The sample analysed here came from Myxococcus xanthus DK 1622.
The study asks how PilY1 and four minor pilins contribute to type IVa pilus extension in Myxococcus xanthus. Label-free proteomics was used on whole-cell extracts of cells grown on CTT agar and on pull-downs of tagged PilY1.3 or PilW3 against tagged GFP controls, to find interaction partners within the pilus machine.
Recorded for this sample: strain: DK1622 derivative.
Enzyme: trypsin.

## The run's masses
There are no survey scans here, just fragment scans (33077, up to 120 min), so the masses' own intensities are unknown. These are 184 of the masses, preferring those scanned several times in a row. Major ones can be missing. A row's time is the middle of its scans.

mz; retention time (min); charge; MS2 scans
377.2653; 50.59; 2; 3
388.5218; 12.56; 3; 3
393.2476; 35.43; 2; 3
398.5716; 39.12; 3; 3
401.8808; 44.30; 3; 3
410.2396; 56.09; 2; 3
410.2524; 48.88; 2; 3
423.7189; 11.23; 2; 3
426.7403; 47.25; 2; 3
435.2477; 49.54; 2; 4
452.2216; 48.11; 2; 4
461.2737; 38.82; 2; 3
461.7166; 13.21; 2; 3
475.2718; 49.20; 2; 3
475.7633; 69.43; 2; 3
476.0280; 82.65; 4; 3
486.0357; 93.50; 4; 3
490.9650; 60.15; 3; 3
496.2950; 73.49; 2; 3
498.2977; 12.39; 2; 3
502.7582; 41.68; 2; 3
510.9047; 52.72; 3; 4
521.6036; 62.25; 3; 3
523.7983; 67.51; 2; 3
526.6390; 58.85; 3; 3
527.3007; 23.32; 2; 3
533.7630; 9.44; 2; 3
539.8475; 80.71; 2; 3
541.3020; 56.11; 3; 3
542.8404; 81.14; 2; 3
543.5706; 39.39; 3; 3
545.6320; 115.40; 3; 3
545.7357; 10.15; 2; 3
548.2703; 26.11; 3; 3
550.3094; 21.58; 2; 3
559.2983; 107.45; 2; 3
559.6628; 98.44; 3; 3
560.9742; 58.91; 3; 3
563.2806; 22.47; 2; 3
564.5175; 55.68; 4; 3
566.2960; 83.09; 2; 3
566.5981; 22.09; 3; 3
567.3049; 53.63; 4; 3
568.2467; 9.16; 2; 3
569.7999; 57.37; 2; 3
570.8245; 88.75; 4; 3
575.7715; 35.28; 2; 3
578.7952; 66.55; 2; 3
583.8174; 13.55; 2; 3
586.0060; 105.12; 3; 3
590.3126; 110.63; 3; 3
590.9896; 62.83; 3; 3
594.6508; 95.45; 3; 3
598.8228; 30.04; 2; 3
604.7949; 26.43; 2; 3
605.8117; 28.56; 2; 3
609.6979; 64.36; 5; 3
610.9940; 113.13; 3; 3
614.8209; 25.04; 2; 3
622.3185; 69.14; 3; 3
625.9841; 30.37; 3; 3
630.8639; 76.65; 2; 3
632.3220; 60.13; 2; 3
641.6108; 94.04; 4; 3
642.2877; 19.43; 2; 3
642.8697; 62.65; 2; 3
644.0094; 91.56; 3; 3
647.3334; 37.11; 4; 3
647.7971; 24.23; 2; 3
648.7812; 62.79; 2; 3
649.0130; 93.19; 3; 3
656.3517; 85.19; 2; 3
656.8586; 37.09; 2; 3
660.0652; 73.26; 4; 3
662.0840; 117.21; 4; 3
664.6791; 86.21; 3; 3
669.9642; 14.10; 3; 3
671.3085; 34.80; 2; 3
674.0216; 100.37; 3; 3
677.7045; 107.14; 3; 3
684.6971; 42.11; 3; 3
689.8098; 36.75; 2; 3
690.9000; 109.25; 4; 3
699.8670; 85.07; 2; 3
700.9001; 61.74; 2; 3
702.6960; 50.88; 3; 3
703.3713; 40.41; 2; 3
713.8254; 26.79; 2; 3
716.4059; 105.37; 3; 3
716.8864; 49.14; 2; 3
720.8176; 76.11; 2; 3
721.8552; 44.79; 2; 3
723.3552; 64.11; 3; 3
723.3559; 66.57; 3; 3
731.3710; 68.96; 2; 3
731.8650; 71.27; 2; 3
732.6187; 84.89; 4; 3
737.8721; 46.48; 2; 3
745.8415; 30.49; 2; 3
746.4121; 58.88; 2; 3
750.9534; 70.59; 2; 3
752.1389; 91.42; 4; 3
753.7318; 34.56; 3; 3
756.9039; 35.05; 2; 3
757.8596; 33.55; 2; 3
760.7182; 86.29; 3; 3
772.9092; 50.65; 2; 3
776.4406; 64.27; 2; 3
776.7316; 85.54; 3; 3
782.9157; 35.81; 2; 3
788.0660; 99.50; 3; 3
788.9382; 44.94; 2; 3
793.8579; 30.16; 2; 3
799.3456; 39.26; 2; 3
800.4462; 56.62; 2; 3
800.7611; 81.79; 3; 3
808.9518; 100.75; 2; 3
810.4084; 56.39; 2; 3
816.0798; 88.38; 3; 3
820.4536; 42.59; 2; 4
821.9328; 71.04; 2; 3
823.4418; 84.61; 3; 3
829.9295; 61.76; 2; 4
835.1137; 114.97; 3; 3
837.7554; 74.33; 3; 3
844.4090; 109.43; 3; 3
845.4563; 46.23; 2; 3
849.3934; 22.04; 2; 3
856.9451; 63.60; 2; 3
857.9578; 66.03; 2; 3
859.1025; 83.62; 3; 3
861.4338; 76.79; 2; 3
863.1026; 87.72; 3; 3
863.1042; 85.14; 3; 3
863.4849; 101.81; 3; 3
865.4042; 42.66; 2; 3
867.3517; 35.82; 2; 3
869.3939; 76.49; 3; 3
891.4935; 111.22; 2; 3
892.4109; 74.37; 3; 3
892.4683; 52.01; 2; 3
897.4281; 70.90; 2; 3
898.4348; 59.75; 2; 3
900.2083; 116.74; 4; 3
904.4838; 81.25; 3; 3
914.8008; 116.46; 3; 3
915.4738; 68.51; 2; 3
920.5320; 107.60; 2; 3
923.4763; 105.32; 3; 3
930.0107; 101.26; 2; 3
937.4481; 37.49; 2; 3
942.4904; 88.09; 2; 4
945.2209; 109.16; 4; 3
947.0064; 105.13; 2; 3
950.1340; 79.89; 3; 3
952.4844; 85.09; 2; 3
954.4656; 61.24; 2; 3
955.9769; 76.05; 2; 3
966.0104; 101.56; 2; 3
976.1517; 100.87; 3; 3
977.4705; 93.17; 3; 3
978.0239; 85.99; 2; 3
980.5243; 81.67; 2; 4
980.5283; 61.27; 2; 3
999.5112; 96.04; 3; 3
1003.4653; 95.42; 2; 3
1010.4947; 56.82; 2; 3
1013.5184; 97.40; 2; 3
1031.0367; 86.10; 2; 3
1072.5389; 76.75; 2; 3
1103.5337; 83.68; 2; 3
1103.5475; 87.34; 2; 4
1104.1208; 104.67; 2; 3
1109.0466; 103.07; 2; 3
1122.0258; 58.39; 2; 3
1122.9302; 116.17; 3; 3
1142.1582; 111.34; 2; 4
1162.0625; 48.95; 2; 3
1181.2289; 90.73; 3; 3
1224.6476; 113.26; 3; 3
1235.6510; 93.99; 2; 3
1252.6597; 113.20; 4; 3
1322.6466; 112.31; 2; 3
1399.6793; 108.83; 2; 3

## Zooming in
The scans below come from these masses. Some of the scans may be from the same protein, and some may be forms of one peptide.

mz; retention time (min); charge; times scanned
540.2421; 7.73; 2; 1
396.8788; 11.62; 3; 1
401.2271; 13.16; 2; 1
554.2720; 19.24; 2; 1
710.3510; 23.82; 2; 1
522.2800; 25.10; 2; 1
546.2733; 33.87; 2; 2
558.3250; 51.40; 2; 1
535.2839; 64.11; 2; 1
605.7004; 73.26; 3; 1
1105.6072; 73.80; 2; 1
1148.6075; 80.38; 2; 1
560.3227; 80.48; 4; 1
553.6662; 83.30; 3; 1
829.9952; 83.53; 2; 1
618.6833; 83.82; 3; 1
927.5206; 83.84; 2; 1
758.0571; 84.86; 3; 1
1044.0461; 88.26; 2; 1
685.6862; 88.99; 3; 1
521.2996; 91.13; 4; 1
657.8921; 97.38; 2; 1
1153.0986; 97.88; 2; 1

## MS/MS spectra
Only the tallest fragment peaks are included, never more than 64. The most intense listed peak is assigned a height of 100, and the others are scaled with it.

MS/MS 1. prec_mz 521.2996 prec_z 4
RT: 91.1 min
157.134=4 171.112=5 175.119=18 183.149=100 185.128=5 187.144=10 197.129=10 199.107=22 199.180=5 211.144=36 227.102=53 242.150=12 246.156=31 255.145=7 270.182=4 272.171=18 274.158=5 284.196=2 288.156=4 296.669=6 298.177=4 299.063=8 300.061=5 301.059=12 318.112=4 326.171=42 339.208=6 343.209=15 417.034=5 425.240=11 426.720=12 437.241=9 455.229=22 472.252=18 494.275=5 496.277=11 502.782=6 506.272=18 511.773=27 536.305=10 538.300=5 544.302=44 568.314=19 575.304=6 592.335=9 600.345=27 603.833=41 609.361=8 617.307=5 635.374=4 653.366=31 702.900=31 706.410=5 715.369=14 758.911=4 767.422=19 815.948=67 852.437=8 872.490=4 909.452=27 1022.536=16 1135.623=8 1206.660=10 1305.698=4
Assigned peaks:
| m/z | ion |
|---|---|
| 183.149 | int(LP-CO) |
| 815.948 | y15++ |
| 227.102 | int(PE) |
| 544.302 | y15+++ |
| 326.171 | int(PEV) |
| 603.833 | y11++ |
| 211.144 | int(LP) |
| 246.156 | y2 |
| 653.366 | y12++ |
| 702.900 | y13++ |
| 909.452 | y8 |
| 511.773 | y9++ |
| 600.345 | y5 |
| 455.229 | y8++ |
| 199.107 | int(PE-CO) |
| 568.314 | y10++ |
| 767.422 | y14++ |
| 472.252 | y4 |
| 175.119 | y1 |
| 1022.536 | y9 |
| 715.369 | y6 |
| 242.150 | b3 |
| 426.720 | y7++ |
| 496.277 | int(PEVVA) |
| 425.240 | int(PEVV) |
| 1206.660 | y11 |
| 536.305 | int(PLPEV) |
| 437.241 | int(PLPE) |
| 609.361 | int(PEVVAL) |
| 1135.623 | y10 |
| 852.437 | y7 |
| 171.112 | int(VA) |
| 185.128 | int(AL) |
| 270.182 | int(VVA) |
| 635.374 | int(PLPEVV) |
| 157.134 | int(AL-CO) |
| 872.490 | y16++ |
| 758.911 | y14-NH3++ |
| 284.196 | int(VAL) |
Candidates, best first:
* GALPLPEVVALLGHDKPEAR (99%)
Protein: WD domain G-beta repeat/PBS lyase HEAT-like repeat protein (MXAN_0142, Q1DFZ8)

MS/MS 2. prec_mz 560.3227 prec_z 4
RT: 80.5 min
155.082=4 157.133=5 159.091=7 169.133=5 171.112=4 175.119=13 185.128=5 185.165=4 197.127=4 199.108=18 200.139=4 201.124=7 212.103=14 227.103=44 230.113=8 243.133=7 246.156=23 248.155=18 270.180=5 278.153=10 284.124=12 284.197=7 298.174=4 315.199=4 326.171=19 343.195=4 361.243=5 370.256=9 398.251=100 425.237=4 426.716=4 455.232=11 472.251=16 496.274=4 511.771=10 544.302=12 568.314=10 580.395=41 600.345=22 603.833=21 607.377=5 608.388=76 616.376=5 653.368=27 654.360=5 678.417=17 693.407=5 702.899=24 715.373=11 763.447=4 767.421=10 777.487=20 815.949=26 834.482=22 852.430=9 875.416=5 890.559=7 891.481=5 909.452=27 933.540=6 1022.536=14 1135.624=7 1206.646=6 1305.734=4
Relative to scan 1, this peptide measures about 156.09 Da heavier. Recurring here: scan 1's y10, y10++, y11++, y12++, y13++, y14++, y15++ and y15+++. Moved by the same mass: that scan's b3 to 398.251 (b4 here).
Assigned peaks:
| m/z | ion |
|---|---|
| 398.251 | b4 |
| 608.388 | b6 |
| 227.103 | int(PE) |
| 580.395 | a6 |
| 909.452 | y8 |
| 653.368 | y12++ |
| 815.949 | y15++ |
| 702.899 | y13++ |
| 246.156 | y2 |
| 600.345 | y5 |
| 834.482 | b8 |
| 603.833 | y11++ |
| 326.171 | int(PEV) |
| 248.155 | b5++ |
| 199.108 | int(PE-CO) |
| 472.251 | y4 |
| 1022.536 | y9 |
| 175.119 | y1 |
| 544.302 | y15+++ |
| 455.232 | y8++ |
| 715.373 | y6 |
| 767.421 | y14++ |
| 568.314 | y10++ |
| 511.771 | y9++ |
| 370.256 | a4 |
| 852.430 | y7 |
| 284.197 | int(VAL) |
| 1135.624 | y10 |
| 185.128 | int(AL) |
| 270.180 | int(VVA) |
| 157.133 | int(AL-CO) |
| 425.237 | int(PEVV) |
| 496.274 | int(PEVVA) |
| 426.716 | y7++ |
| 171.112 | int(VA) |
| 1305.734 | y12 |
Candidates, best first:
* RGALPLPEVVALLGHDKPEAR (99%)
Protein: WD domain G-beta repeat/PBS lyase HEAT-like repeat protein (MXAN_0142, Q1DFZ8)

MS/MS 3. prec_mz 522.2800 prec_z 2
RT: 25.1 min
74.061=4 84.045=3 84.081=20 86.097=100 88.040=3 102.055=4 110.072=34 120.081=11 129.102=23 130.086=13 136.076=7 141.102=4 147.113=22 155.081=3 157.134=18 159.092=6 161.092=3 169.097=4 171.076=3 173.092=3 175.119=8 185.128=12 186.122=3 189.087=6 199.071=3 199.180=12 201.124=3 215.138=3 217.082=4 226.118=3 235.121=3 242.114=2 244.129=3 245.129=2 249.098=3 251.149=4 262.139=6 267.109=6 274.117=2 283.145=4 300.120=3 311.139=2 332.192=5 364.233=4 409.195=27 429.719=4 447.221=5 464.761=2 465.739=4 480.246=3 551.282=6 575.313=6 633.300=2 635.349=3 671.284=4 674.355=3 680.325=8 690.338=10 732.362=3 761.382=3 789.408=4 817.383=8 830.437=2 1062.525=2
Assigned peaks:
| m/z | ion |
|---|---|
| 86.097 | immonium L/I |
| 110.072 | immonium H |
| 409.195 | y7++ |
| 129.102 | y1-H2O |
| 147.113 | y1 |
| 84.081 | immonium K-NH3 |
| 130.086 | y1-NH3 |
| 199.180 | a2 |
| 120.081 | immonium F |
| 680.325 | y6 |
| 817.383 | y7 |
| 262.139 | y2 |
| 551.282 | y5 |
| 267.109 | int(HE) |
| 102.055 | immonium E |
| 364.233 | b3 |
| 465.739 | y8++ |
| 251.149 | int(LH) |
| 244.129 | y2-H2O |
| 84.045 | immonium E-H2O |
| 249.098 | int(HE-H2O) |
| 480.246 | y4 |
| 88.040 | immonium D |
| 635.349 | b6 |
Candidates, best first:
* LLHEAAFDK (99%)
Protein: WD domain G-beta repeat/PBS lyase HEAT-like repeat protein (MXAN_0142, Q1DFZ8)

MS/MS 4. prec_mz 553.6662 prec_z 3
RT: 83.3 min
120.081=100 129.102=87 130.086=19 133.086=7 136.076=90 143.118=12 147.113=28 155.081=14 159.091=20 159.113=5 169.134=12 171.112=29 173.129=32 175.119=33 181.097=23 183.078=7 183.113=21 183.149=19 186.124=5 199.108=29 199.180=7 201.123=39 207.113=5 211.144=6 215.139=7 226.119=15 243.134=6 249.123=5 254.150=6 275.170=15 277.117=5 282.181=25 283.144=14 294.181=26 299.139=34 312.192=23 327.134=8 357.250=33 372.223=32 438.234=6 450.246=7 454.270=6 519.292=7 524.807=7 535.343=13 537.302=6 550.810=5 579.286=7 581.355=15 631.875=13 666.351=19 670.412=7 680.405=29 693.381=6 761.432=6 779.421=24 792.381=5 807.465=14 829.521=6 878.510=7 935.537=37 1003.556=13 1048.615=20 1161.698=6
Assigned peaks:
| m/z | ion |
|---|---|
| 129.102 | y1-H2O |
| 201.123 | b2 |
| 935.537 | y9 |
| 357.250 | y3 |
| 173.129 | a2 |
| 680.405 | y13++ |
| 147.113 | y1 |
| 294.181 | int(PTL-H2O) |
| 282.181 | b3-H2O |
| 312.192 | int(PTL) |
| 183.113 | b2-H2O |
| 1048.615 | y10 |
| 130.086 | y1-NH3 |
| 581.355 | y11++ |
| 807.465 | y7 |
| 631.875 | y12++ |
| 524.807 | y10++ |
| 878.510 | y8 |
| 670.412 | y6 |
| 1161.698 | y11 |
Candidates, best first:
* LSVPTLLGAHALEPLK (99%)
Protein: WD domain G-beta repeat/PBS lyase HEAT-like repeat protein (MXAN_0142, Q1DFZ8)

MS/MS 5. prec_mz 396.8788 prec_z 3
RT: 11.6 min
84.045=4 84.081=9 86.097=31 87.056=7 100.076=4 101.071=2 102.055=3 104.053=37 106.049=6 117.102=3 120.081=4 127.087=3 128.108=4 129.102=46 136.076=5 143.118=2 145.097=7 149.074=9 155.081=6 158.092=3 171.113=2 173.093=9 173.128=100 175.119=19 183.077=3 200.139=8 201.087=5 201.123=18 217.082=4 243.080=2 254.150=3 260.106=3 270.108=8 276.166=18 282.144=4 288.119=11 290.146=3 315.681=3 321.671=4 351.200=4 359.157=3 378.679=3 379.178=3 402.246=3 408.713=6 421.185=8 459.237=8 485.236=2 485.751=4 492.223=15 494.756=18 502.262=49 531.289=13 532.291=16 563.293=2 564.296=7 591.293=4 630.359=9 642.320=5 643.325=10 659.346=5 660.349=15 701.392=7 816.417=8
Assigned peaks:
| m/z | ion |
|---|---|
| 173.128 | a2 |
| 502.262 | y4 |
| 86.097 | immonium L/I |
| 175.119 | y1 |
| 494.756 | y9++ |
| 276.166 | y2 |
| 201.123 | b2 |
| 288.119 | int(ATD) |
| 173.093 | int(AT) |
| 84.081 | immonium K-NH3 |
| 630.359 | y5 |
| 816.417 | y7 |
| 200.139 | int(AK) |
| 270.108 | int(ATD-H2O) |
| 459.237 | y8++ |
| 701.392 | y6 |
| 145.097 | int(AT-CO) |
| 408.713 | y7++ |
| 155.081 | int(AT-H2O) |
| 84.045 | immonium E-H2O |
| 351.200 | y6++ |
| 485.751 | y9-H2O++ |
| 217.082 | int(TD) |
| 102.055 | immonium E |
| 254.150 | b3-H2O |
| 359.157 | int(ATDA) |
| 158.092 | y1-NH3 |
| 315.681 | y5++ |
| 485.236 | y4-NH3 |
Candidates, best first:
* SLATDAKPETR (99%)
Protein: WD domain G-beta repeat/PBS lyase HEAT-like repeat protein (MXAN_0142, Q1DFZ8)

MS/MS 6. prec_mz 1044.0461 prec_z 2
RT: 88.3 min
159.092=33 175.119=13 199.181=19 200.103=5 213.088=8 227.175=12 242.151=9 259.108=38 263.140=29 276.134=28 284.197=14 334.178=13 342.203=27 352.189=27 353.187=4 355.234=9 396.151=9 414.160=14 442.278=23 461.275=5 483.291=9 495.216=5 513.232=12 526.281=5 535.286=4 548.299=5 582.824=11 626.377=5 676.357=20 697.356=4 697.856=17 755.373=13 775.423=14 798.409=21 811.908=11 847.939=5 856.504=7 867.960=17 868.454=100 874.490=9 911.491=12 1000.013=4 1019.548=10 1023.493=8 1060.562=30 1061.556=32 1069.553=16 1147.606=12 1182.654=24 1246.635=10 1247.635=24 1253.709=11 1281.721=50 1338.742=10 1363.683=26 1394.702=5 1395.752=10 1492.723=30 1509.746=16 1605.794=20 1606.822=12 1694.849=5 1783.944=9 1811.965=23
Assigned peaks:
| m/z | ion |
|---|---|
| 1281.721 | b13 |
| 159.092 | immonium W |
| 276.134 | y2 |
| 1182.654 | b12 |
| 1811.965 | b19 |
| 798.409 | b8 |
| 1069.553 | b11 |
| 284.197 | int(AVL) |
| 911.491 | b9 |
| 582.824 | b12-H2O++ |
| 1338.742 | b14 |
| 1395.752 | b15 |
| 1783.944 | a19 |
| 526.281 | b11-H2O++ |
| 1694.849 | b18-H2O |
| 847.939 | b18-H2O++ |
| 535.286 | b11++ |
Candidates, best first:
* RAVLGEGDIGTLVGGSETVWA (90%)
Protein: Uridylate kinase (pyrH, Q1D1I1)

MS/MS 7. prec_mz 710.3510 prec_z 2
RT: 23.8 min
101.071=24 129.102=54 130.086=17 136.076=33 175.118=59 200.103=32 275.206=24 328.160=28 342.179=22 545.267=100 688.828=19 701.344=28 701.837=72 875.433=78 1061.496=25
Assigned peaks:
| m/z | ion |
|---|---|
| 545.267 | b5 |
| 875.433 | y8 |
| 701.837 | prec-NH3++ |
| 175.118 | y1 |
| 701.344 | prec-H2O++ |
| 1061.496 | b10 |
| 342.179 | y3-NH3 |
Candidates, best first:
* RTATDWTSAAPSR (85%)
Protein: WD domain G-beta repeat/PBS lyase HEAT-like repeat protein (MXAN_0142, Q1DFZ8)

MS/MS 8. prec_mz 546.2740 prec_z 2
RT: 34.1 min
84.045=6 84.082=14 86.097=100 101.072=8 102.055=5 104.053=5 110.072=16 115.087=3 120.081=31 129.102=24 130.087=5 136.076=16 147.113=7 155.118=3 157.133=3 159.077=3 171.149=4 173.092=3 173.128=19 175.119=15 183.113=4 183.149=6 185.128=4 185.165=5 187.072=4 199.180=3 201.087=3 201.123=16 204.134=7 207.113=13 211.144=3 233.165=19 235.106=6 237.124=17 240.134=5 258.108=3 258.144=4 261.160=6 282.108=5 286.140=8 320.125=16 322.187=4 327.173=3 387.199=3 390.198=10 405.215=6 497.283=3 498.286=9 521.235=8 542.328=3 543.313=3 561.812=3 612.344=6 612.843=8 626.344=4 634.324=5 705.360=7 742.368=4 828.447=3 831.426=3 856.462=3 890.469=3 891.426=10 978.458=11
Assigned peaks:
| m/z | ion |
|---|---|
| 86.097 | immonium L/I |
| 129.102 | y1-H2O |
| 173.128 | a2 |
| 201.123 | b2 |
| 84.082 | immonium K-NH3 |
| 978.458 | y10 |
| 390.198 | y4 |
| 891.426 | y9 |
| 521.235 | y5 |
| 147.113 | y1 |
| 204.134 | y2 |
| 705.360 | y7 |
| 84.045 | immonium E-H2O |
| 102.055 | immonium E |
| 240.134 | b3-H2O |
| 634.324 | y6 |
| 104.053 | immonium M |
| 130.087 | y1-NH3 |
| 183.113 | b2-H2O |
| 258.144 | b3 |
| 258.108 | int(GEA) |
Candidates, best first:
* LSGEALMGEGK (99%)
Protein: Uridylate kinase (pyrH, Q1D1I1)

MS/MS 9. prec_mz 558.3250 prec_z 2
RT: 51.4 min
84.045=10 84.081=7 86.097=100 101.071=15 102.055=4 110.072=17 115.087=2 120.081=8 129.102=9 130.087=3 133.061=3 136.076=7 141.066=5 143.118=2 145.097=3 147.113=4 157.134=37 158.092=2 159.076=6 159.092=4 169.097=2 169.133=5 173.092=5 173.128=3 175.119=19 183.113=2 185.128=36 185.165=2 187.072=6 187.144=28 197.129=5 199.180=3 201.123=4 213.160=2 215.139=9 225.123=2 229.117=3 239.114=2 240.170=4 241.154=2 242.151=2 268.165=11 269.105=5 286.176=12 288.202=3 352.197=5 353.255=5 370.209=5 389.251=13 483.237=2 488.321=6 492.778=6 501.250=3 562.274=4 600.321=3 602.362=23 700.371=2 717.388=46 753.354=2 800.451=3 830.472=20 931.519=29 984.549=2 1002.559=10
Assigned peaks:
| m/z | ion |
|---|---|
| 86.097 | immonium L/I |
| 717.388 | y6 |
| 157.134 | a2 |
| 185.128 | b2 |
| 931.519 | y8 |
| 187.144 | int(TL-CO) |
| 602.362 | y5 |
| 830.472 | y7 |
| 175.119 | y1 |
| 389.251 | y3 |
| 286.176 | b3 |
| 268.165 | b3-H2O |
| 1002.559 | y9 |
| 215.139 | int(TL) |
| 492.778 | y9-H2O++ |
| 488.321 | y4 |
| 197.129 | int(TL-H2O) |
| 173.092 | int(AT) |
| 201.123 | int(VT) |
| 288.202 | y2 |
| 173.128 | int(VT-CO) |
| 145.097 | int(AT-CO) |
| 229.117 | int(LD) |
| 158.092 | y1-NH3 |
| 984.549 | y9-H2O |
| 183.113 | int(VT-H2O) |
Candidates, best first:
* LATLDNVTLR (99%)
Protein: WD domain G-beta repeat/PBS lyase HEAT-like repeat protein (MXAN_0142, Q1DFZ8)

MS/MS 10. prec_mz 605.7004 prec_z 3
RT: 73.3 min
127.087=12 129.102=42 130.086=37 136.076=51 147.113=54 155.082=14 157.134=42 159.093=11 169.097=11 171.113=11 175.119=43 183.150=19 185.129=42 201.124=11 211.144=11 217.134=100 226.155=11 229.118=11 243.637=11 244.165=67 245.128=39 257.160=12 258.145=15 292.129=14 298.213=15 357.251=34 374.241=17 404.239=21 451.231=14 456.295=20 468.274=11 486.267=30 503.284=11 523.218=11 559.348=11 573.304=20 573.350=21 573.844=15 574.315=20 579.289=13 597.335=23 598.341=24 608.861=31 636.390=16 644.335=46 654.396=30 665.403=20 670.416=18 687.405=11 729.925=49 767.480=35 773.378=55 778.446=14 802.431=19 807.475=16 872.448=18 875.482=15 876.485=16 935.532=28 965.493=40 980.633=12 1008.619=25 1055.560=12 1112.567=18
Against scan 4, the neutral mass is about 156.10 Da heavier. Shared peaks include scan 4's y1, y3, y6, y7 and y9.
Assigned peaks:
| m/z | ion |
|---|---|
| 147.113 | y1 |
| 729.925 | b14++ |
| 129.102 | y1-H2O |
| 130.086 | y1-NH3 |
| 767.480 | b7 |
| 357.251 | y3 |
| 608.861 | b12++ |
| 654.396 | b6 |
| 935.532 | y9 |
| 1008.619 | b10 |
| 404.239 | y7++ |
| 573.350 | b11++ |
| 456.295 | b4 |
| 665.403 | b13++ |
| 670.416 | y6 |
| 636.390 | b6-H2O |
| 807.475 | y7 |
| 778.446 | b15++ |
| 451.231 | int(HALE) |
| 127.087 | b2-NH3++ |
| 980.633 | a10 |
| 468.274 | y9++ |
Candidates, best first:
* RLSVPTLLGAHALEPLK (99%)
Protein: WD domain G-beta repeat/PBS lyase HEAT-like repeat protein (MXAN_0142, Q1DFZ8)
Looks chimeric with: ALLATAGTELVEASPVDR, charge 3, m/z 605.00; its peaks: y1 175.119, b2 185.129, b3 298.213, y4 486.267, y5 573.304, y6 644.335, y7 773.378, y8 872.448

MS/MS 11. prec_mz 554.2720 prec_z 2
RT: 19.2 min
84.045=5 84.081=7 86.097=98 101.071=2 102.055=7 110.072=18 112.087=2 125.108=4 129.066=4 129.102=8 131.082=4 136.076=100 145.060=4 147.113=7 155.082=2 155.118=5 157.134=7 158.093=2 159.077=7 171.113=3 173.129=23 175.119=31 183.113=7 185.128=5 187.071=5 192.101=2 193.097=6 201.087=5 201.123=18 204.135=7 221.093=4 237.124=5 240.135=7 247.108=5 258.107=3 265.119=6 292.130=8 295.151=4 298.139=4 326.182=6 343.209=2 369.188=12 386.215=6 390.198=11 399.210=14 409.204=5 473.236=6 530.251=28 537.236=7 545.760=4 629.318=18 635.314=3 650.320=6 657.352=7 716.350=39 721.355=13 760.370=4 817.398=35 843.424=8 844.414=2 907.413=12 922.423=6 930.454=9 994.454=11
Compared with scan 8, the neutral mass is about 16.00 Da heavier. The peaks in common include scan 8's b2, y1, y2 and y4. Moved by the same mass: scan 8's y5 to 537.236, y6 to 650.320, y7 to 721.355, y9 to 907.413, y10 to 994.454.
Assigned peaks:
| m/z | ion |
|---|---|
| 86.097 | immonium L/I |
| 173.129 | a2 |
| 201.123 | b2 |
| 721.355 | y7 |
| 907.413 | y9 |
| 390.198 | y4 |
| 994.454 | y10 |
| 930.454 | y10-CH4SO |
| 129.102 | y1-H2O |
| 843.424 | y9-CH4SO |
| 240.135 | b3-H2O |
| 84.081 | immonium K-NH3 |
| 657.352 | y7-CH4SO |
| 102.055 | immonium E |
| 183.113 | b2-H2O |
| 537.236 | y5 |
| 147.113 | y1 |
| 204.135 | y2 |
| 650.320 | y6 |
| 473.236 | y5-CH4SO |
| 84.045 | immonium E-H2O |
| 545.760 | prec-NH3++ |
| 258.107 | int(GEA) |
Candidates, best first:
* LSGEALM[Oxidation]GEGK (99%)
Protein: Uridylate kinase (pyrH, Q1D1I1)

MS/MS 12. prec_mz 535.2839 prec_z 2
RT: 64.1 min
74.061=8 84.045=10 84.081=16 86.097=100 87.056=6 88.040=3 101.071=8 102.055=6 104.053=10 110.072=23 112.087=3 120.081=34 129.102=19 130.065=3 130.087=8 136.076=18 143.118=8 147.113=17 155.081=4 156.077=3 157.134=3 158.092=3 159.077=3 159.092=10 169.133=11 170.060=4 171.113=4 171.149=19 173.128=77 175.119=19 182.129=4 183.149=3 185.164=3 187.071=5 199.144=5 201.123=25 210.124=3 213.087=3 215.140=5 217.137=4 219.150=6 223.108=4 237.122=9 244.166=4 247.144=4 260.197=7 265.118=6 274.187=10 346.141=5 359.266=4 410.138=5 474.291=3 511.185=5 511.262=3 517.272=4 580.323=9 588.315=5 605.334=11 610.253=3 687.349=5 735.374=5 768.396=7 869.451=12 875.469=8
Assigned peaks:
| m/z | ion |
|---|---|
| 86.097 | immonium L/I |
| 173.128 | a2 |
| 201.123 | b2 |
| 129.102 | y1-H2O |
| 136.076 | immonium Y |
| 147.113 | y1 |
| 84.081 | immonium K-NH3 |
| 869.451 | y7 |
| 605.334 | y5 |
| 104.053 | immonium M |
| 237.122 | int(TY-CO) |
| 74.061 | immonium T |
| 130.087 | y1-NH3 |
| 768.396 | y6 |
| 260.197 | y2 |
| 265.118 | int(TY) |
| 346.141 | int(MDV) |
| 511.185 | int(TYMD) |
| 215.140 | int(LT) |
| 410.138 | int(YMD) |
| 359.266 | y3 |
| 474.291 | y4 |
| 88.040 | immonium D |
Candidates, best first:
* SLTYMDVLK (99%)
Protein: Uridylate kinase (pyrH, Q1D1I1)

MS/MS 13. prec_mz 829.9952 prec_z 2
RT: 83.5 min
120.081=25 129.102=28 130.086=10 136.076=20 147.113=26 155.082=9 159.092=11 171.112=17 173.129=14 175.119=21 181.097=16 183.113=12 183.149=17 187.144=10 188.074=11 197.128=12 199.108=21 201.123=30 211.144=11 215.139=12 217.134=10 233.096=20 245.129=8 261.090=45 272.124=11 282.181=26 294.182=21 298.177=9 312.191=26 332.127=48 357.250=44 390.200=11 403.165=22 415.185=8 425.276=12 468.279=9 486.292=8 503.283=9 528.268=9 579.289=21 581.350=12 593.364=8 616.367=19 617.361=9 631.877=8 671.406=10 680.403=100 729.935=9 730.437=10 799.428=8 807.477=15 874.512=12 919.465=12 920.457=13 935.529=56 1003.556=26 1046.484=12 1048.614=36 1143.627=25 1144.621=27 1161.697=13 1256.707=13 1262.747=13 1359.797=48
The same neutral mass as scan 4, at another charge and at about the same time. Shared peaks include that scan's y3, y7, y9, y10, y11, y11++, y12++ and y13++.
Assigned peaks:
| m/z | ion |
|---|---|
| 680.403 | y13++ |
| 935.529 | y9 |
| 1359.797 | y13 |
| 357.250 | y3 |
| 1048.614 | y10 |
| 201.123 | b2 |
| 129.102 | y1-H2O |
| 147.113 | y1 |
| 312.191 | int(PTL) |
| 282.181 | b3-H2O |
| 294.182 | int(PTL-H2O) |
| 199.108 | int(PT) |
| 183.149 | int(PL-CO) |
| 171.112 | int(LG) |
| 181.097 | int(PT-H2O) |
| 807.477 | y7 |
| 173.129 | a2 |
| 1161.697 | y11 |
| 1262.747 | y12 |
| 425.276 | int(PTLL) |
| 215.139 | int(TL) |
| 197.128 | int(VP) |
| 183.113 | b2-H2O |
| 581.350 | y11++ |
| 211.144 | int(PL) |
| 130.086 | y1-NH3 |
| 187.144 | int(TL-CO) |
| 730.437 | y14++ 13C |
| 468.279 | y4-H2O |
| 298.177 | int(VPT) |
| 729.935 | y14++ |
| 486.292 | y4 |
| 593.364 | b6-H2O |
| 631.877 | y12++ |
Candidates, best first:
* LSVPTLLGAHALEPLK (99%)
Protein: WD domain G-beta repeat/PBS lyase HEAT-like repeat protein (MXAN_0142, Q1DFZ8)

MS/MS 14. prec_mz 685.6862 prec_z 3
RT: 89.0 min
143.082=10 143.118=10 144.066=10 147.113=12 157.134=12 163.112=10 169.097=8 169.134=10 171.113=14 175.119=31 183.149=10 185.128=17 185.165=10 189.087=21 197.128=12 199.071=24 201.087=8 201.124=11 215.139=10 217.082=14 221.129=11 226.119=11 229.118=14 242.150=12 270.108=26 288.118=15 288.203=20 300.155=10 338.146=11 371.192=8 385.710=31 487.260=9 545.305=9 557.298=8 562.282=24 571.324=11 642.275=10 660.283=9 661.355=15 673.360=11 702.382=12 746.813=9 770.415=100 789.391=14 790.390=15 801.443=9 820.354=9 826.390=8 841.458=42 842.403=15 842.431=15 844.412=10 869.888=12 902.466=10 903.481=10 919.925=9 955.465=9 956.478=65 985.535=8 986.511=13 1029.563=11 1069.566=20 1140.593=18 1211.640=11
Assigned peaks:
| m/z | ion |
|---|---|
| 770.415 | y6 |
| 956.478 | y8 |
| 841.458 | y7 |
| 175.119 | y1 |
| 385.710 | y6++ |
| 270.108 | b3-H2O |
| 199.071 | b2-H2O |
| 189.087 | a2 |
| 288.203 | y2 |
| 1069.566 | y9 |
| 1140.593 | y10 |
| 185.128 | int(AL) |
| 288.118 | b3 |
| 217.082 | b2 |
| 229.118 | int(LD) |
| 157.134 | int(AL-CO) |
| 201.124 | int(LD-CO) |
| 673.360 | y5 |
| 1211.640 | y11 |
| 226.119 | int(PQ) |
| 300.155 | int(ALD) |
| 143.082 | int(AA) |
| 642.275 | b7-H2O |
| 844.412 | b9 |
| 660.283 | b7 |
| 545.305 | y4 |
| 201.087 | int(AE) |
| 169.097 | int(AP) |
| 826.390 | b9-H2O |
| 371.192 | int(QEL) |
Candidates, best first:
* DTAAETALAAALDAPQQELR (99%)
Protein: WD domain G-beta repeat/PBS lyase HEAT-like repeat protein (MXAN_0142, Q1DFZ8)

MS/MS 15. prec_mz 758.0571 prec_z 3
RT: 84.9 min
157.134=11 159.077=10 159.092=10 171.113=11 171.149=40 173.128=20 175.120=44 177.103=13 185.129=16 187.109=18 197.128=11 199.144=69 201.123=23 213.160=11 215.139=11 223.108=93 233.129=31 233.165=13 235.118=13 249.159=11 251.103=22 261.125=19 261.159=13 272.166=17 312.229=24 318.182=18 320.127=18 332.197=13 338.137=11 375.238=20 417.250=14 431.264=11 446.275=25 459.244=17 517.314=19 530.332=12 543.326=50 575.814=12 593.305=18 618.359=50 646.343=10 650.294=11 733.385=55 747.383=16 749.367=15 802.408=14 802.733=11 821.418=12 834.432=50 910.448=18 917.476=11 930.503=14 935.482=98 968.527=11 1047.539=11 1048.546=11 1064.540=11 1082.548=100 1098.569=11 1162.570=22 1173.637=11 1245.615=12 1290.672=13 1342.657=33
Assigned peaks:
| m/z | ion |
|---|---|
| 1082.548 | y10 |
| 935.482 | y9 |
| 199.144 | b2 |
| 733.385 | y7 |
| 834.432 | y8 |
| 618.359 | y6 |
| 175.120 | y1 |
| 171.149 | a2 |
| 1342.657 | y12 |
| 233.129 | int(PY-CO) |
| 446.275 | y4 |
| 312.229 | b3 |
| 201.123 | int(SL) |
| 375.238 | y3 |
| 173.128 | int(SL-CO) |
| 517.314 | y5 |
| 261.125 | int(PY) |
| 459.244 | y9-H2O++ |
| 930.503 | b10 |
| 261.159 | int(IF) |
| 233.165 | int(IF-CO) |
| 332.197 | int(IFA) |
| 530.332 | b5 |
| 1245.615 | y11 |
| 917.476 | y9-H2O |
| 213.160 | int(VI) |
| 431.264 | int(VIFA) |
| 1064.540 | y10-H2O |
| 159.077 | int(GT) |
Candidates, best first:
* VVIFAAGTGNPYFTTDTAASLR (99%)
Protein: Uridylate kinase (pyrH, Q1D1I1)
Looks chimeric with: SYSLASAPHEPLVAITVKDEEFVPGLTR, charge 4, m/z 757.41; its peaks: b2 251.103, b3 338.137, y5 543.326, y10 1162.570, y11 1290.672

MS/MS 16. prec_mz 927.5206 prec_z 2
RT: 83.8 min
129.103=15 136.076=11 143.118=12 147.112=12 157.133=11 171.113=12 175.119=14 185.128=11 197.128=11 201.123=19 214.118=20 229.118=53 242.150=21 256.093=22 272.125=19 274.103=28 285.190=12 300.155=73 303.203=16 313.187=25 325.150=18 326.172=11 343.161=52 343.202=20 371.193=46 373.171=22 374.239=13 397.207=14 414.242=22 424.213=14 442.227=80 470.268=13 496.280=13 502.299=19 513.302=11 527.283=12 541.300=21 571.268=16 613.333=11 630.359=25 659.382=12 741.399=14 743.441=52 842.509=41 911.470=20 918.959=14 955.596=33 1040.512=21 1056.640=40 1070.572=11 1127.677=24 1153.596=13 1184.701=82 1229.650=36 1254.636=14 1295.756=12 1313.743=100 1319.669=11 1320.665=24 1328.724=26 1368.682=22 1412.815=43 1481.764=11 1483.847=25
Assigned peaks:
| m/z | ion |
|---|---|
| 1313.743 | y13 |
| 1184.701 | y12 |
| 442.227 | b5 |
| 300.155 | b3 |
| 229.118 | b2 |
| 343.161 | int(EAAA) |
| 743.441 | y7 |
| 371.193 | b4 |
| 1412.815 | y14 |
| 842.509 | y8 |
| 1056.640 | y10 |
| 955.596 | y9 |
| 630.359 | y6 |
| 1483.847 | y15 |
| 313.187 | int(AAAV) |
| 1127.677 | y11 |
| 242.150 | int(LQ) |
| 541.300 | b6 |
| 214.118 | int(AAA) |
| 502.299 | y5 |
| 272.125 | int(EAA) |
| 201.123 | a2 |
| 303.203 | y3 |
| 129.103 | y1-H2O |
| 374.239 | y4 |
| 143.118 | int(AV-CO) |
| 147.112 | y1 |
| 285.190 | y3-H2O |
| 171.113 | int(AV) |
| 613.333 | y6-NH3 |
| 513.302 | a6 |
Candidates, best first:
* VEAAAVEGATLVLQQAGVK (99%)
Protein: WD domain G-beta repeat/PBS lyase HEAT-like repeat protein (MXAN_0142, Q1DFZ8)

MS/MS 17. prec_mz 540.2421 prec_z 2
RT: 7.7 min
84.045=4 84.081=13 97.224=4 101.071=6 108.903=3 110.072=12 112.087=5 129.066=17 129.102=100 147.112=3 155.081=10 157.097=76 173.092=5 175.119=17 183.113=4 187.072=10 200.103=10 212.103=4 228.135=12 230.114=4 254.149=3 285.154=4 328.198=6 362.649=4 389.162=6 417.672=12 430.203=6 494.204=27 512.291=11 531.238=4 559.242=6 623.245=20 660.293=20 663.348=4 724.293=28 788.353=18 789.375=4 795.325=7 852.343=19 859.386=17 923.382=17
Assigned peaks:
| m/z | ion |
|---|---|
| 129.102 | a2 |
| 157.097 | b2 |
| 724.293 | y6 |
| 494.204 | y4 |
| 660.293 | y6-CH4SO |
| 623.245 | y5 |
| 852.343 | y8 |
| 788.353 | y8-CH4SO |
| 175.119 | y1 |
| 129.066 | int(AG) |
| 923.382 | y9 |
| 859.386 | y9-CH4SO |
| 228.135 | b3 |
| 417.672 | y8-H2O++ |
| 200.103 | int(AGA) |
| 187.072 | int(EG) |
| 155.081 | int(AT-H2O) |
| 795.325 | y7 |
| 430.203 | y4-CH4SO |
| 101.071 | int(AG-CO) |
| 389.162 | y7-H2O++ |
| 173.092 | int(AT) |
| 112.087 | immonium R-NH3 |
| 285.154 | b4 |
| 531.238 | prec-H2O++ |
| 84.045 | immonium E-H2O |
| 212.103 | int(GAT-H2O) |
| 230.114 | int(GAT) |
| 362.649 | y6++ |
Candidates, best first:
* GVAGATEGM[Oxidation]DR (99%)
Protein: Uridylate kinase (pyrH, Q1D1I1)

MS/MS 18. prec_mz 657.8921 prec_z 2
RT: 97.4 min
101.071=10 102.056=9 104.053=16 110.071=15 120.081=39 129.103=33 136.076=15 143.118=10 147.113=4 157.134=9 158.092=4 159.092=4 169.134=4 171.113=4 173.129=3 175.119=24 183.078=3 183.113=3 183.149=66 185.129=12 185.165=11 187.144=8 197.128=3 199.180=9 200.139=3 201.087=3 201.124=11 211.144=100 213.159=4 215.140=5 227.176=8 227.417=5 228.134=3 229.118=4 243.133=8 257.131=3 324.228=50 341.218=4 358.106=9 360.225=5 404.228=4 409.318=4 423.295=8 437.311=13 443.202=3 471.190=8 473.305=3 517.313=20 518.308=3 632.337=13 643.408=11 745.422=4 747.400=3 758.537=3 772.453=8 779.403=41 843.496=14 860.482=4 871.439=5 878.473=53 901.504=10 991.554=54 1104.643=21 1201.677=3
Assigned peaks:
| m/z | ion |
|---|---|
| 211.144 | b2 |
| 183.149 | a2 |
| 991.554 | y8 |
| 878.473 | y7 |
| 324.228 | b3 |
| 779.403 | y6 |
| 120.081 | immonium F |
| 175.119 | y1 |
| 1104.643 | y9 |
| 517.313 | y4 |
| 437.311 | b4 |
| 632.337 | y5 |
| 201.124 | int(DL-CO) |
| 185.165 | int(IV-CO) |
| 101.071 | immonium Q |
| 199.180 | int(II-CO) |
| 187.144 | int(LT-CO) |
| 423.295 | int(PIIV) |
| 227.176 | int(II) |
| 360.225 | int(IVF) |
| 215.140 | int(LT) |
| 409.318 | a4 |
| 229.118 | int(DL) |
| 158.092 | y1-NH3 |
| 213.159 | int(IV) |
| 404.228 | y3 |
| 197.128 | int(LT-H2O) |
Candidates, best first:
* LPIIVFDLTQR (99%)
Protein: Uridylate kinase (pyrH, Q1D1I1)

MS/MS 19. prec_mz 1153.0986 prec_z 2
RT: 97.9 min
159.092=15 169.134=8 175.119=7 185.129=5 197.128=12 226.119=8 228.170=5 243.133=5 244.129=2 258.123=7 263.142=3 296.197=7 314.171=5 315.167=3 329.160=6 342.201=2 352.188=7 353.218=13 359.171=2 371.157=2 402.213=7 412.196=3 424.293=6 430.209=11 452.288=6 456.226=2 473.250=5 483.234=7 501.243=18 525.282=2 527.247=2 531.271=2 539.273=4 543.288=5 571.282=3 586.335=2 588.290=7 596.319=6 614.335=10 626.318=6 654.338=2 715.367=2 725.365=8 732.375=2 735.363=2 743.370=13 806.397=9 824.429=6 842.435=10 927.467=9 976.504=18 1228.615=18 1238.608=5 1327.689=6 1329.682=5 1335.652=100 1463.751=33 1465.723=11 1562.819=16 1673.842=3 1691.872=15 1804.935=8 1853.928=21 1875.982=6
Assigned peaks:
| m/z | ion |
|---|---|
| 1335.652 | y13 |
| 1463.751 | y14 |
| 501.243 | b5 |
| 976.504 | y10 |
| 1562.819 | y15 |
| 1691.872 | y16 |
| 159.092 | immonium W |
| 743.370 | b7 |
| 430.209 | b4 |
| 842.435 | b8 |
| 614.335 | b6 |
| 806.397 | y8 |
| 725.365 | b7-H2O |
| 226.119 | b3-H2O |
| 1804.935 | y17 |
| 483.234 | b5-H2O |
| 258.123 | int(AW) |
| 588.290 | y6 |
| 402.213 | a4 |
| 175.119 | y1 |
| 824.429 | b8-H2O |
| 329.160 | int(AWA) |
| 596.319 | b6-H2O |
| 1875.982 | y18 |
| 243.133 | int(LE) |
| 473.250 | a5 |
| 1329.682 | b12 |
| 314.171 | int(ALE) |
| 185.129 | int(AL) |
| 1238.608 | y12 |
| 228.170 | int(VK) |
| 412.196 | b4-H2O |
| 1673.842 | y16-H2O |
| 735.363 | y7 |
| 359.171 | int(TAW) |
| 531.271 | y5 |
| 586.335 | a6 |
| 732.375 | y14++ |
| 244.129 | b3 |
| 342.201 | int(LEV) |
Candidates, best first:
* ATAWALEVKPFDAVAFGPMGAR (99%)
Protein: WD domain G-beta repeat/PBS lyase HEAT-like repeat protein (MXAN_0142, Q1DFZ8)

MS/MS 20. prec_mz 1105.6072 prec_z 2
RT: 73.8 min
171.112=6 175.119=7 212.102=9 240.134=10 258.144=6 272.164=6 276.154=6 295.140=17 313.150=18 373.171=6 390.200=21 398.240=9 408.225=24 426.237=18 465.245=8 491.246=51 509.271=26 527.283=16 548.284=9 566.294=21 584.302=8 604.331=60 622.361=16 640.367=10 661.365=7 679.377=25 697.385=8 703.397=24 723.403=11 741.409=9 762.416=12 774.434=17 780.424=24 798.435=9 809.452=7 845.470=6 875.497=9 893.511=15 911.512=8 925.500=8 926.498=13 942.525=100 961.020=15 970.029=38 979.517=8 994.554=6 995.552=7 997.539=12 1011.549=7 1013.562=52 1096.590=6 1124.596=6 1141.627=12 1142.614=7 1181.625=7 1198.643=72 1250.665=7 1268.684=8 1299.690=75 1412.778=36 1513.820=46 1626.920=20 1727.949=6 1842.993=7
Assigned peaks:
| m/z | ion |
|---|---|
| 942.525 | y9 |
| 1299.690 | y13 |
| 1198.643 | y12 |
| 604.331 | y5 |
| 1013.562 | y10 |
| 491.246 | y4 |
| 1513.820 | y15 |
| 970.029 | y20++ |
| 1412.778 | y14 |
| 679.377 | b8-H2O |
| 780.424 | b9-H2O |
| 408.225 | b5-H2O |
| 703.397 | y6 |
| 390.200 | y3 |
| 566.294 | b7-H2O |
| 1626.920 | y16 |
| 426.237 | b5 |
| 313.150 | int(GTPG) |
| 774.434 | y7 |
| 527.283 | int(PGGTLT) |
| 961.020 | y20-H2O++ |
| 893.511 | b10-H2O |
| 1141.627 | y11 |
| 240.134 | int(APA) |
| 212.102 | int(PGG) |
| 798.435 | b9 |
| 398.240 | a5 |
| 1268.684 | b14 |
| 584.302 | b7 |
| 925.500 | y9-NH3 |
| 465.245 | b6-H2O |
| 697.385 | b8 |
| 911.512 | b10 |
| 1181.625 | y12-NH3 |
| 1250.665 | b14-H2O |
| 995.552 | y10-H2O |
| 1011.549 | y21-H2O++ |
| 272.164 | b3 |
| 373.171 | y3-NH3 |
| 1727.949 | y17 |
| 276.154 | y2 |
| 1096.590 | prec-H2O++ |
| 845.470 | y8 |
| 171.112 | b2 |
| 994.554 | b11-H2O |
| 1124.596 | y11-NH3 |
| 258.144 | y2-H2O |
Candidates, best first:
* LGTPGGTLTLTGQAPAAVLTNEK (99%)
Protein: WD domain G-beta repeat/PBS lyase HEAT-like repeat protein (MXAN_0142, Q1DFZ8)

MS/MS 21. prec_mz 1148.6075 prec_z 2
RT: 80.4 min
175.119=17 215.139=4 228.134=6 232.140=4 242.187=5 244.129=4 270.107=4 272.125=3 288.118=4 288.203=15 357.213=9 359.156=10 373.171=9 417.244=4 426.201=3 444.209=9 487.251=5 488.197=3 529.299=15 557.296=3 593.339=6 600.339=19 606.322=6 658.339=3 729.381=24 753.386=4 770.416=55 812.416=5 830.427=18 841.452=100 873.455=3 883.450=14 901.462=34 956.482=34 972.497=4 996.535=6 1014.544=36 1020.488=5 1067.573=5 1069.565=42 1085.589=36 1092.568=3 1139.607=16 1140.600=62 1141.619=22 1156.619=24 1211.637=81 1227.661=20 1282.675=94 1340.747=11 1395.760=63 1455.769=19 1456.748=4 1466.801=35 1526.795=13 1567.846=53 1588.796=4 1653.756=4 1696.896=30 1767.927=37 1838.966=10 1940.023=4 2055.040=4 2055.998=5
Against scan 14, the neutral mass is about 241.16 Da heavier. Recurring here: that scan's y1, y2, y6, y7, y8, y9, y10 and y11. Moved by the same mass: that scan's b7 to 901.462 (b9 here), b9 to 1085.589 (b11 here).
Assigned peaks:
| m/z | ion |
|---|---|
| 841.452 | y7 |
| 1282.675 | y12 |
| 1211.637 | y11 |
| 1395.760 | y13 |
| 1140.600 | y10 |
| 770.416 | y6 |
| 1567.846 | y15 |
| 1069.565 | y9 |
| 1767.927 | y17 |
| 1085.589 | b11 |
| 1014.544 | b10 |
| 1466.801 | y14 |
| 956.482 | y8 |
| 901.462 | b9 |
| 1696.896 | y16 |
| 729.381 | b7 |
| 1156.619 | b12 |
| 1227.661 | b13 |
| 1455.769 | b15 |
| 600.339 | b6 |
| 830.427 | b8 |
| 175.119 | y1 |
| 1139.607 | prec-H2O++ |
| 288.203 | y2 |
| 529.299 | b5 |
| 883.450 | b9-H2O |
| 1526.795 | b16 |
| 1340.747 | b14 |
| 1838.966 | y18 |
| 359.156 | int(DTAA) |
| 357.213 | b3 |
| 373.171 | int(TAAE) |
| 606.322 | y11++ |
| 996.535 | b10-H2O |
| 812.416 | b8-H2O |
| 242.187 | b2 |
| 1067.573 | b11-H2O |
| 2055.040 | y20 |
| 270.107 | int(DTA-H2O) |
| 244.129 | int(KD) |
| 417.244 | y3 |
| 1940.023 | y19 |
| 288.118 | int(DTA) |
| 753.386 | y6-NH3 |
| 272.125 | int(AAE) |
Candidates, best first:
* LKDTAAETALAAALDAPQQELR (99%)
Protein: WD domain G-beta repeat/PBS lyase HEAT-like repeat protein (MXAN_0142, Q1DFZ8)

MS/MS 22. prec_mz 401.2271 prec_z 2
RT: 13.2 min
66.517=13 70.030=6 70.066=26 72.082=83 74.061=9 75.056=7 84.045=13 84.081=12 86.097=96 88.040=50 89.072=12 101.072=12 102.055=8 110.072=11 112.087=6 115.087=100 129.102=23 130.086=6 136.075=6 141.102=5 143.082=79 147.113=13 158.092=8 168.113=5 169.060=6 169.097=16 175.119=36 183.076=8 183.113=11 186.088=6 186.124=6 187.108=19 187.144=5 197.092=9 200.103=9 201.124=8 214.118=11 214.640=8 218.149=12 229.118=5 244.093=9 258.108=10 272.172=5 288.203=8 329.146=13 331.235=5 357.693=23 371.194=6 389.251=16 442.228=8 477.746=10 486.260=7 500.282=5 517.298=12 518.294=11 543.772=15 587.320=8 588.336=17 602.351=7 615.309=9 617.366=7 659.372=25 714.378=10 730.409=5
Assigned peaks:
| m/z | ion |
|---|---|
| 115.087 | a2 |
| 86.097 | immonium L/I |
| 143.082 | b2 |
| 88.040 | immonium D |
| 659.372 | y7 |
| 129.102 | y1-H2O |
| 588.336 | y6 |
| 147.113 | y1 |
| 329.146 | int(AAAD) |
| 517.298 | y5 |
| 218.149 | y2 |
| 84.081 | immonium K-NH3 |
| 214.118 | b3 |
| 258.108 | int(AAD) |
| 201.124 | y2-NH3 |
| 186.124 | a3 |
| 130.086 | y1-NH3 |
| 371.194 | int(ADAL) |
| 730.409 | y8 |
| 331.235 | y3 |
Candidates, best first:
* AAAADALAK (99%)
Protein: WD domain G-beta repeat/PBS lyase HEAT-like repeat protein (MXAN_0142, Q1DFZ8)

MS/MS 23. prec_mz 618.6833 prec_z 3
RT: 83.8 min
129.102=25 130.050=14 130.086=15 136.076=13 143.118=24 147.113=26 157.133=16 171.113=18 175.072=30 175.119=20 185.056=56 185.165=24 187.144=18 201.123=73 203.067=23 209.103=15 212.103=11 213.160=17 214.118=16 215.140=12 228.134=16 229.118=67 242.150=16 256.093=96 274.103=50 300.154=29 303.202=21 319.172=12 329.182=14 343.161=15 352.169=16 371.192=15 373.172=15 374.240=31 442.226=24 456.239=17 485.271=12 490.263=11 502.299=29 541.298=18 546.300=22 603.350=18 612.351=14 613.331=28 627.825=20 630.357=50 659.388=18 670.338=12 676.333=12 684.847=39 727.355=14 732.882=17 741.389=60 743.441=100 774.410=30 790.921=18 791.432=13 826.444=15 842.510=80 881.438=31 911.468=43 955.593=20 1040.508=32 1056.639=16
The same neutral mass as scan 16, at another charge and at about the same time. Recurring here: scan 16's y3, y4, y5, y6, y7, y8, y9 and y10.
Assigned peaks:
| m/z | ion |
|---|---|
| 743.441 | y7 |
| 842.510 | y8 |
| 201.123 | a2 |
| 229.118 | b2 |
| 630.357 | y6 |
| 374.240 | y4 |
| 881.438 | b10-H2O |
| 300.154 | b3 |
| 502.299 | y5 |
| 613.331 | y6-NH3 |
| 147.113 | y1 |
| 129.102 | y1-H2O |
| 442.226 | b5 |
| 143.118 | int(AV-CO) |
| 185.165 | int(LV-CO) |
| 303.202 | y3 |
| 955.593 | y9 |
| 541.298 | b6 |
| 187.144 | int(TL-CO) |
| 171.113 | int(AV) |
| 213.160 | int(LV) |
| 242.150 | int(LQ) |
| 214.118 | int(AAA) |
| 1056.639 | y10 |
| 228.134 | int(AGV) |
| 371.192 | b4 |
| 343.161 | int(EAAA) |
| 130.086 | y1-NH3 |
| 727.355 | b8 |
| 215.140 | int(TL) |
| 485.271 | y5-NH3 |
| 670.338 | b7 |
Candidates, best first:
* VEAAAVEGATLVLQQAGVK (99%)
Protein: WD domain G-beta repeat/PBS lyase HEAT-like repeat protein (MXAN_0142, Q1DFZ8)
Looks chimeric with: DSAVLNTLEHDINLSGR, charge 3, m/z 618.65; its peaks: y1 175.119, b2 203.067, b3 274.103, y3 319.172, b4 373.172, y5 546.300, y6 659.388, y7 774.410, y8 911.468, y9 1040.508

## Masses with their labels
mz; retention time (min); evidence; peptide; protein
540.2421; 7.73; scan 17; GVAGATEGM[Oxidation]DR; pyrH
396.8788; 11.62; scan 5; SLATDAKPETR; WD domain G-beta repeat/PBS lyase HEAT-like repeat protein (Q1DFZ8)
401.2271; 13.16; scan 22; AAAADALAK; WD domain G-beta repeat/PBS lyase HEAT-like repeat protein (Q1DFZ8)
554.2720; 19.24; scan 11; LSGEALM[Oxidation]GEGK; pyrH
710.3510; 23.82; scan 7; RTATDWTSAAPSR; WD domain G-beta repeat/PBS lyase HEAT-like repeat protein (Q1DFZ8)
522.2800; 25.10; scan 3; LLHEAAFDK; WD domain G-beta repeat/PBS lyase HEAT-like repeat protein (Q1DFZ8)
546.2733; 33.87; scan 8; LSGEALMGEGK; pyrH
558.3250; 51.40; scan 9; LATLDNVTLR; WD domain G-beta repeat/PBS lyase HEAT-like repeat protein (Q1DFZ8)
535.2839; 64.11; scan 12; SLTYMDVLK; pyrH
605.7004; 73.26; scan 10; RLSVPTLLGAHALEPLK; WD domain G-beta repeat/PBS lyase HEAT-like repeat protein (Q1DFZ8)
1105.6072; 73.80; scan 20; LGTPGGTLTLTGQAPAAVLTNEK; WD domain G-beta repeat/PBS lyase HEAT-like repeat protein (Q1DFZ8)
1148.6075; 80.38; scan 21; LKDTAAETALAAALDAPQQELR; WD domain G-beta repeat/PBS lyase HEAT-like repeat protein (Q1DFZ8)
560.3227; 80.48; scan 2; RGALPLPEVVALLGHDKPEAR; WD domain G-beta repeat/PBS lyase HEAT-like repeat protein (Q1DFZ8)
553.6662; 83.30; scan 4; LSVPTLLGAHALEPLK; WD domain G-beta repeat/PBS lyase HEAT-like repeat protein (Q1DFZ8)
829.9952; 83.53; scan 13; LSVPTLLGAHALEPLK; WD domain G-beta repeat/PBS lyase HEAT-like repeat protein (Q1DFZ8)
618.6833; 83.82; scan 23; VEAAAVEGATLVLQQAGVK; WD domain G-beta repeat/PBS lyase HEAT-like repeat protein (Q1DFZ8)
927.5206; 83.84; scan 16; VEAAAVEGATLVLQQAGVK; WD domain G-beta repeat/PBS lyase HEAT-like repeat protein (Q1DFZ8)
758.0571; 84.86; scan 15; VVIFAAGTGNPYFTTDTAASLR; pyrH
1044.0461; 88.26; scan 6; RAVLGEGDIGTLVGGSETVWA; pyrH
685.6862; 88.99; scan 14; DTAAETALAAALDAPQQELR; WD domain G-beta repeat/PBS lyase HEAT-like repeat protein (Q1DFZ8)
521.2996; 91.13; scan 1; GALPLPEVVALLGHDKPEAR; WD domain G-beta repeat/PBS lyase HEAT-like repeat protein (Q1DFZ8)
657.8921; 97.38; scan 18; LPIIVFDLTQR; pyrH
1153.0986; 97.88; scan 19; ATAWALEVKPFDAVAFGPMGAR; WD domain G-beta repeat/PBS lyase HEAT-like repeat protein (Q1DFZ8)

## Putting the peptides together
- Scans 1, 2, 3, 4, 5, 7, 9, 10, 13, 14, 16, 19, 20, 21, 22 and 23: 14 peptides of WD domain G-beta repeat/PBS lyase HEAT-like repeat protein (MXAN_0142, Q1DFZ8). These scans cover residues 1734-1752, 1790-1811, 1862-1871, 1881-1901, 1936-1948, 2001-2023, 2045-2053, 2059-2080, 2093-2120 and 2138-2146 of its 2179 residues.
- Scans 6, 8, 11, 12, 15, 17 and 18: 6 peptides of Uridylate kinase (pyrH, Q1D1I1). These scans cover residues 18-28, 65-75, 133-154, 188-196, 215-225 and 230-250 of its 250 residues.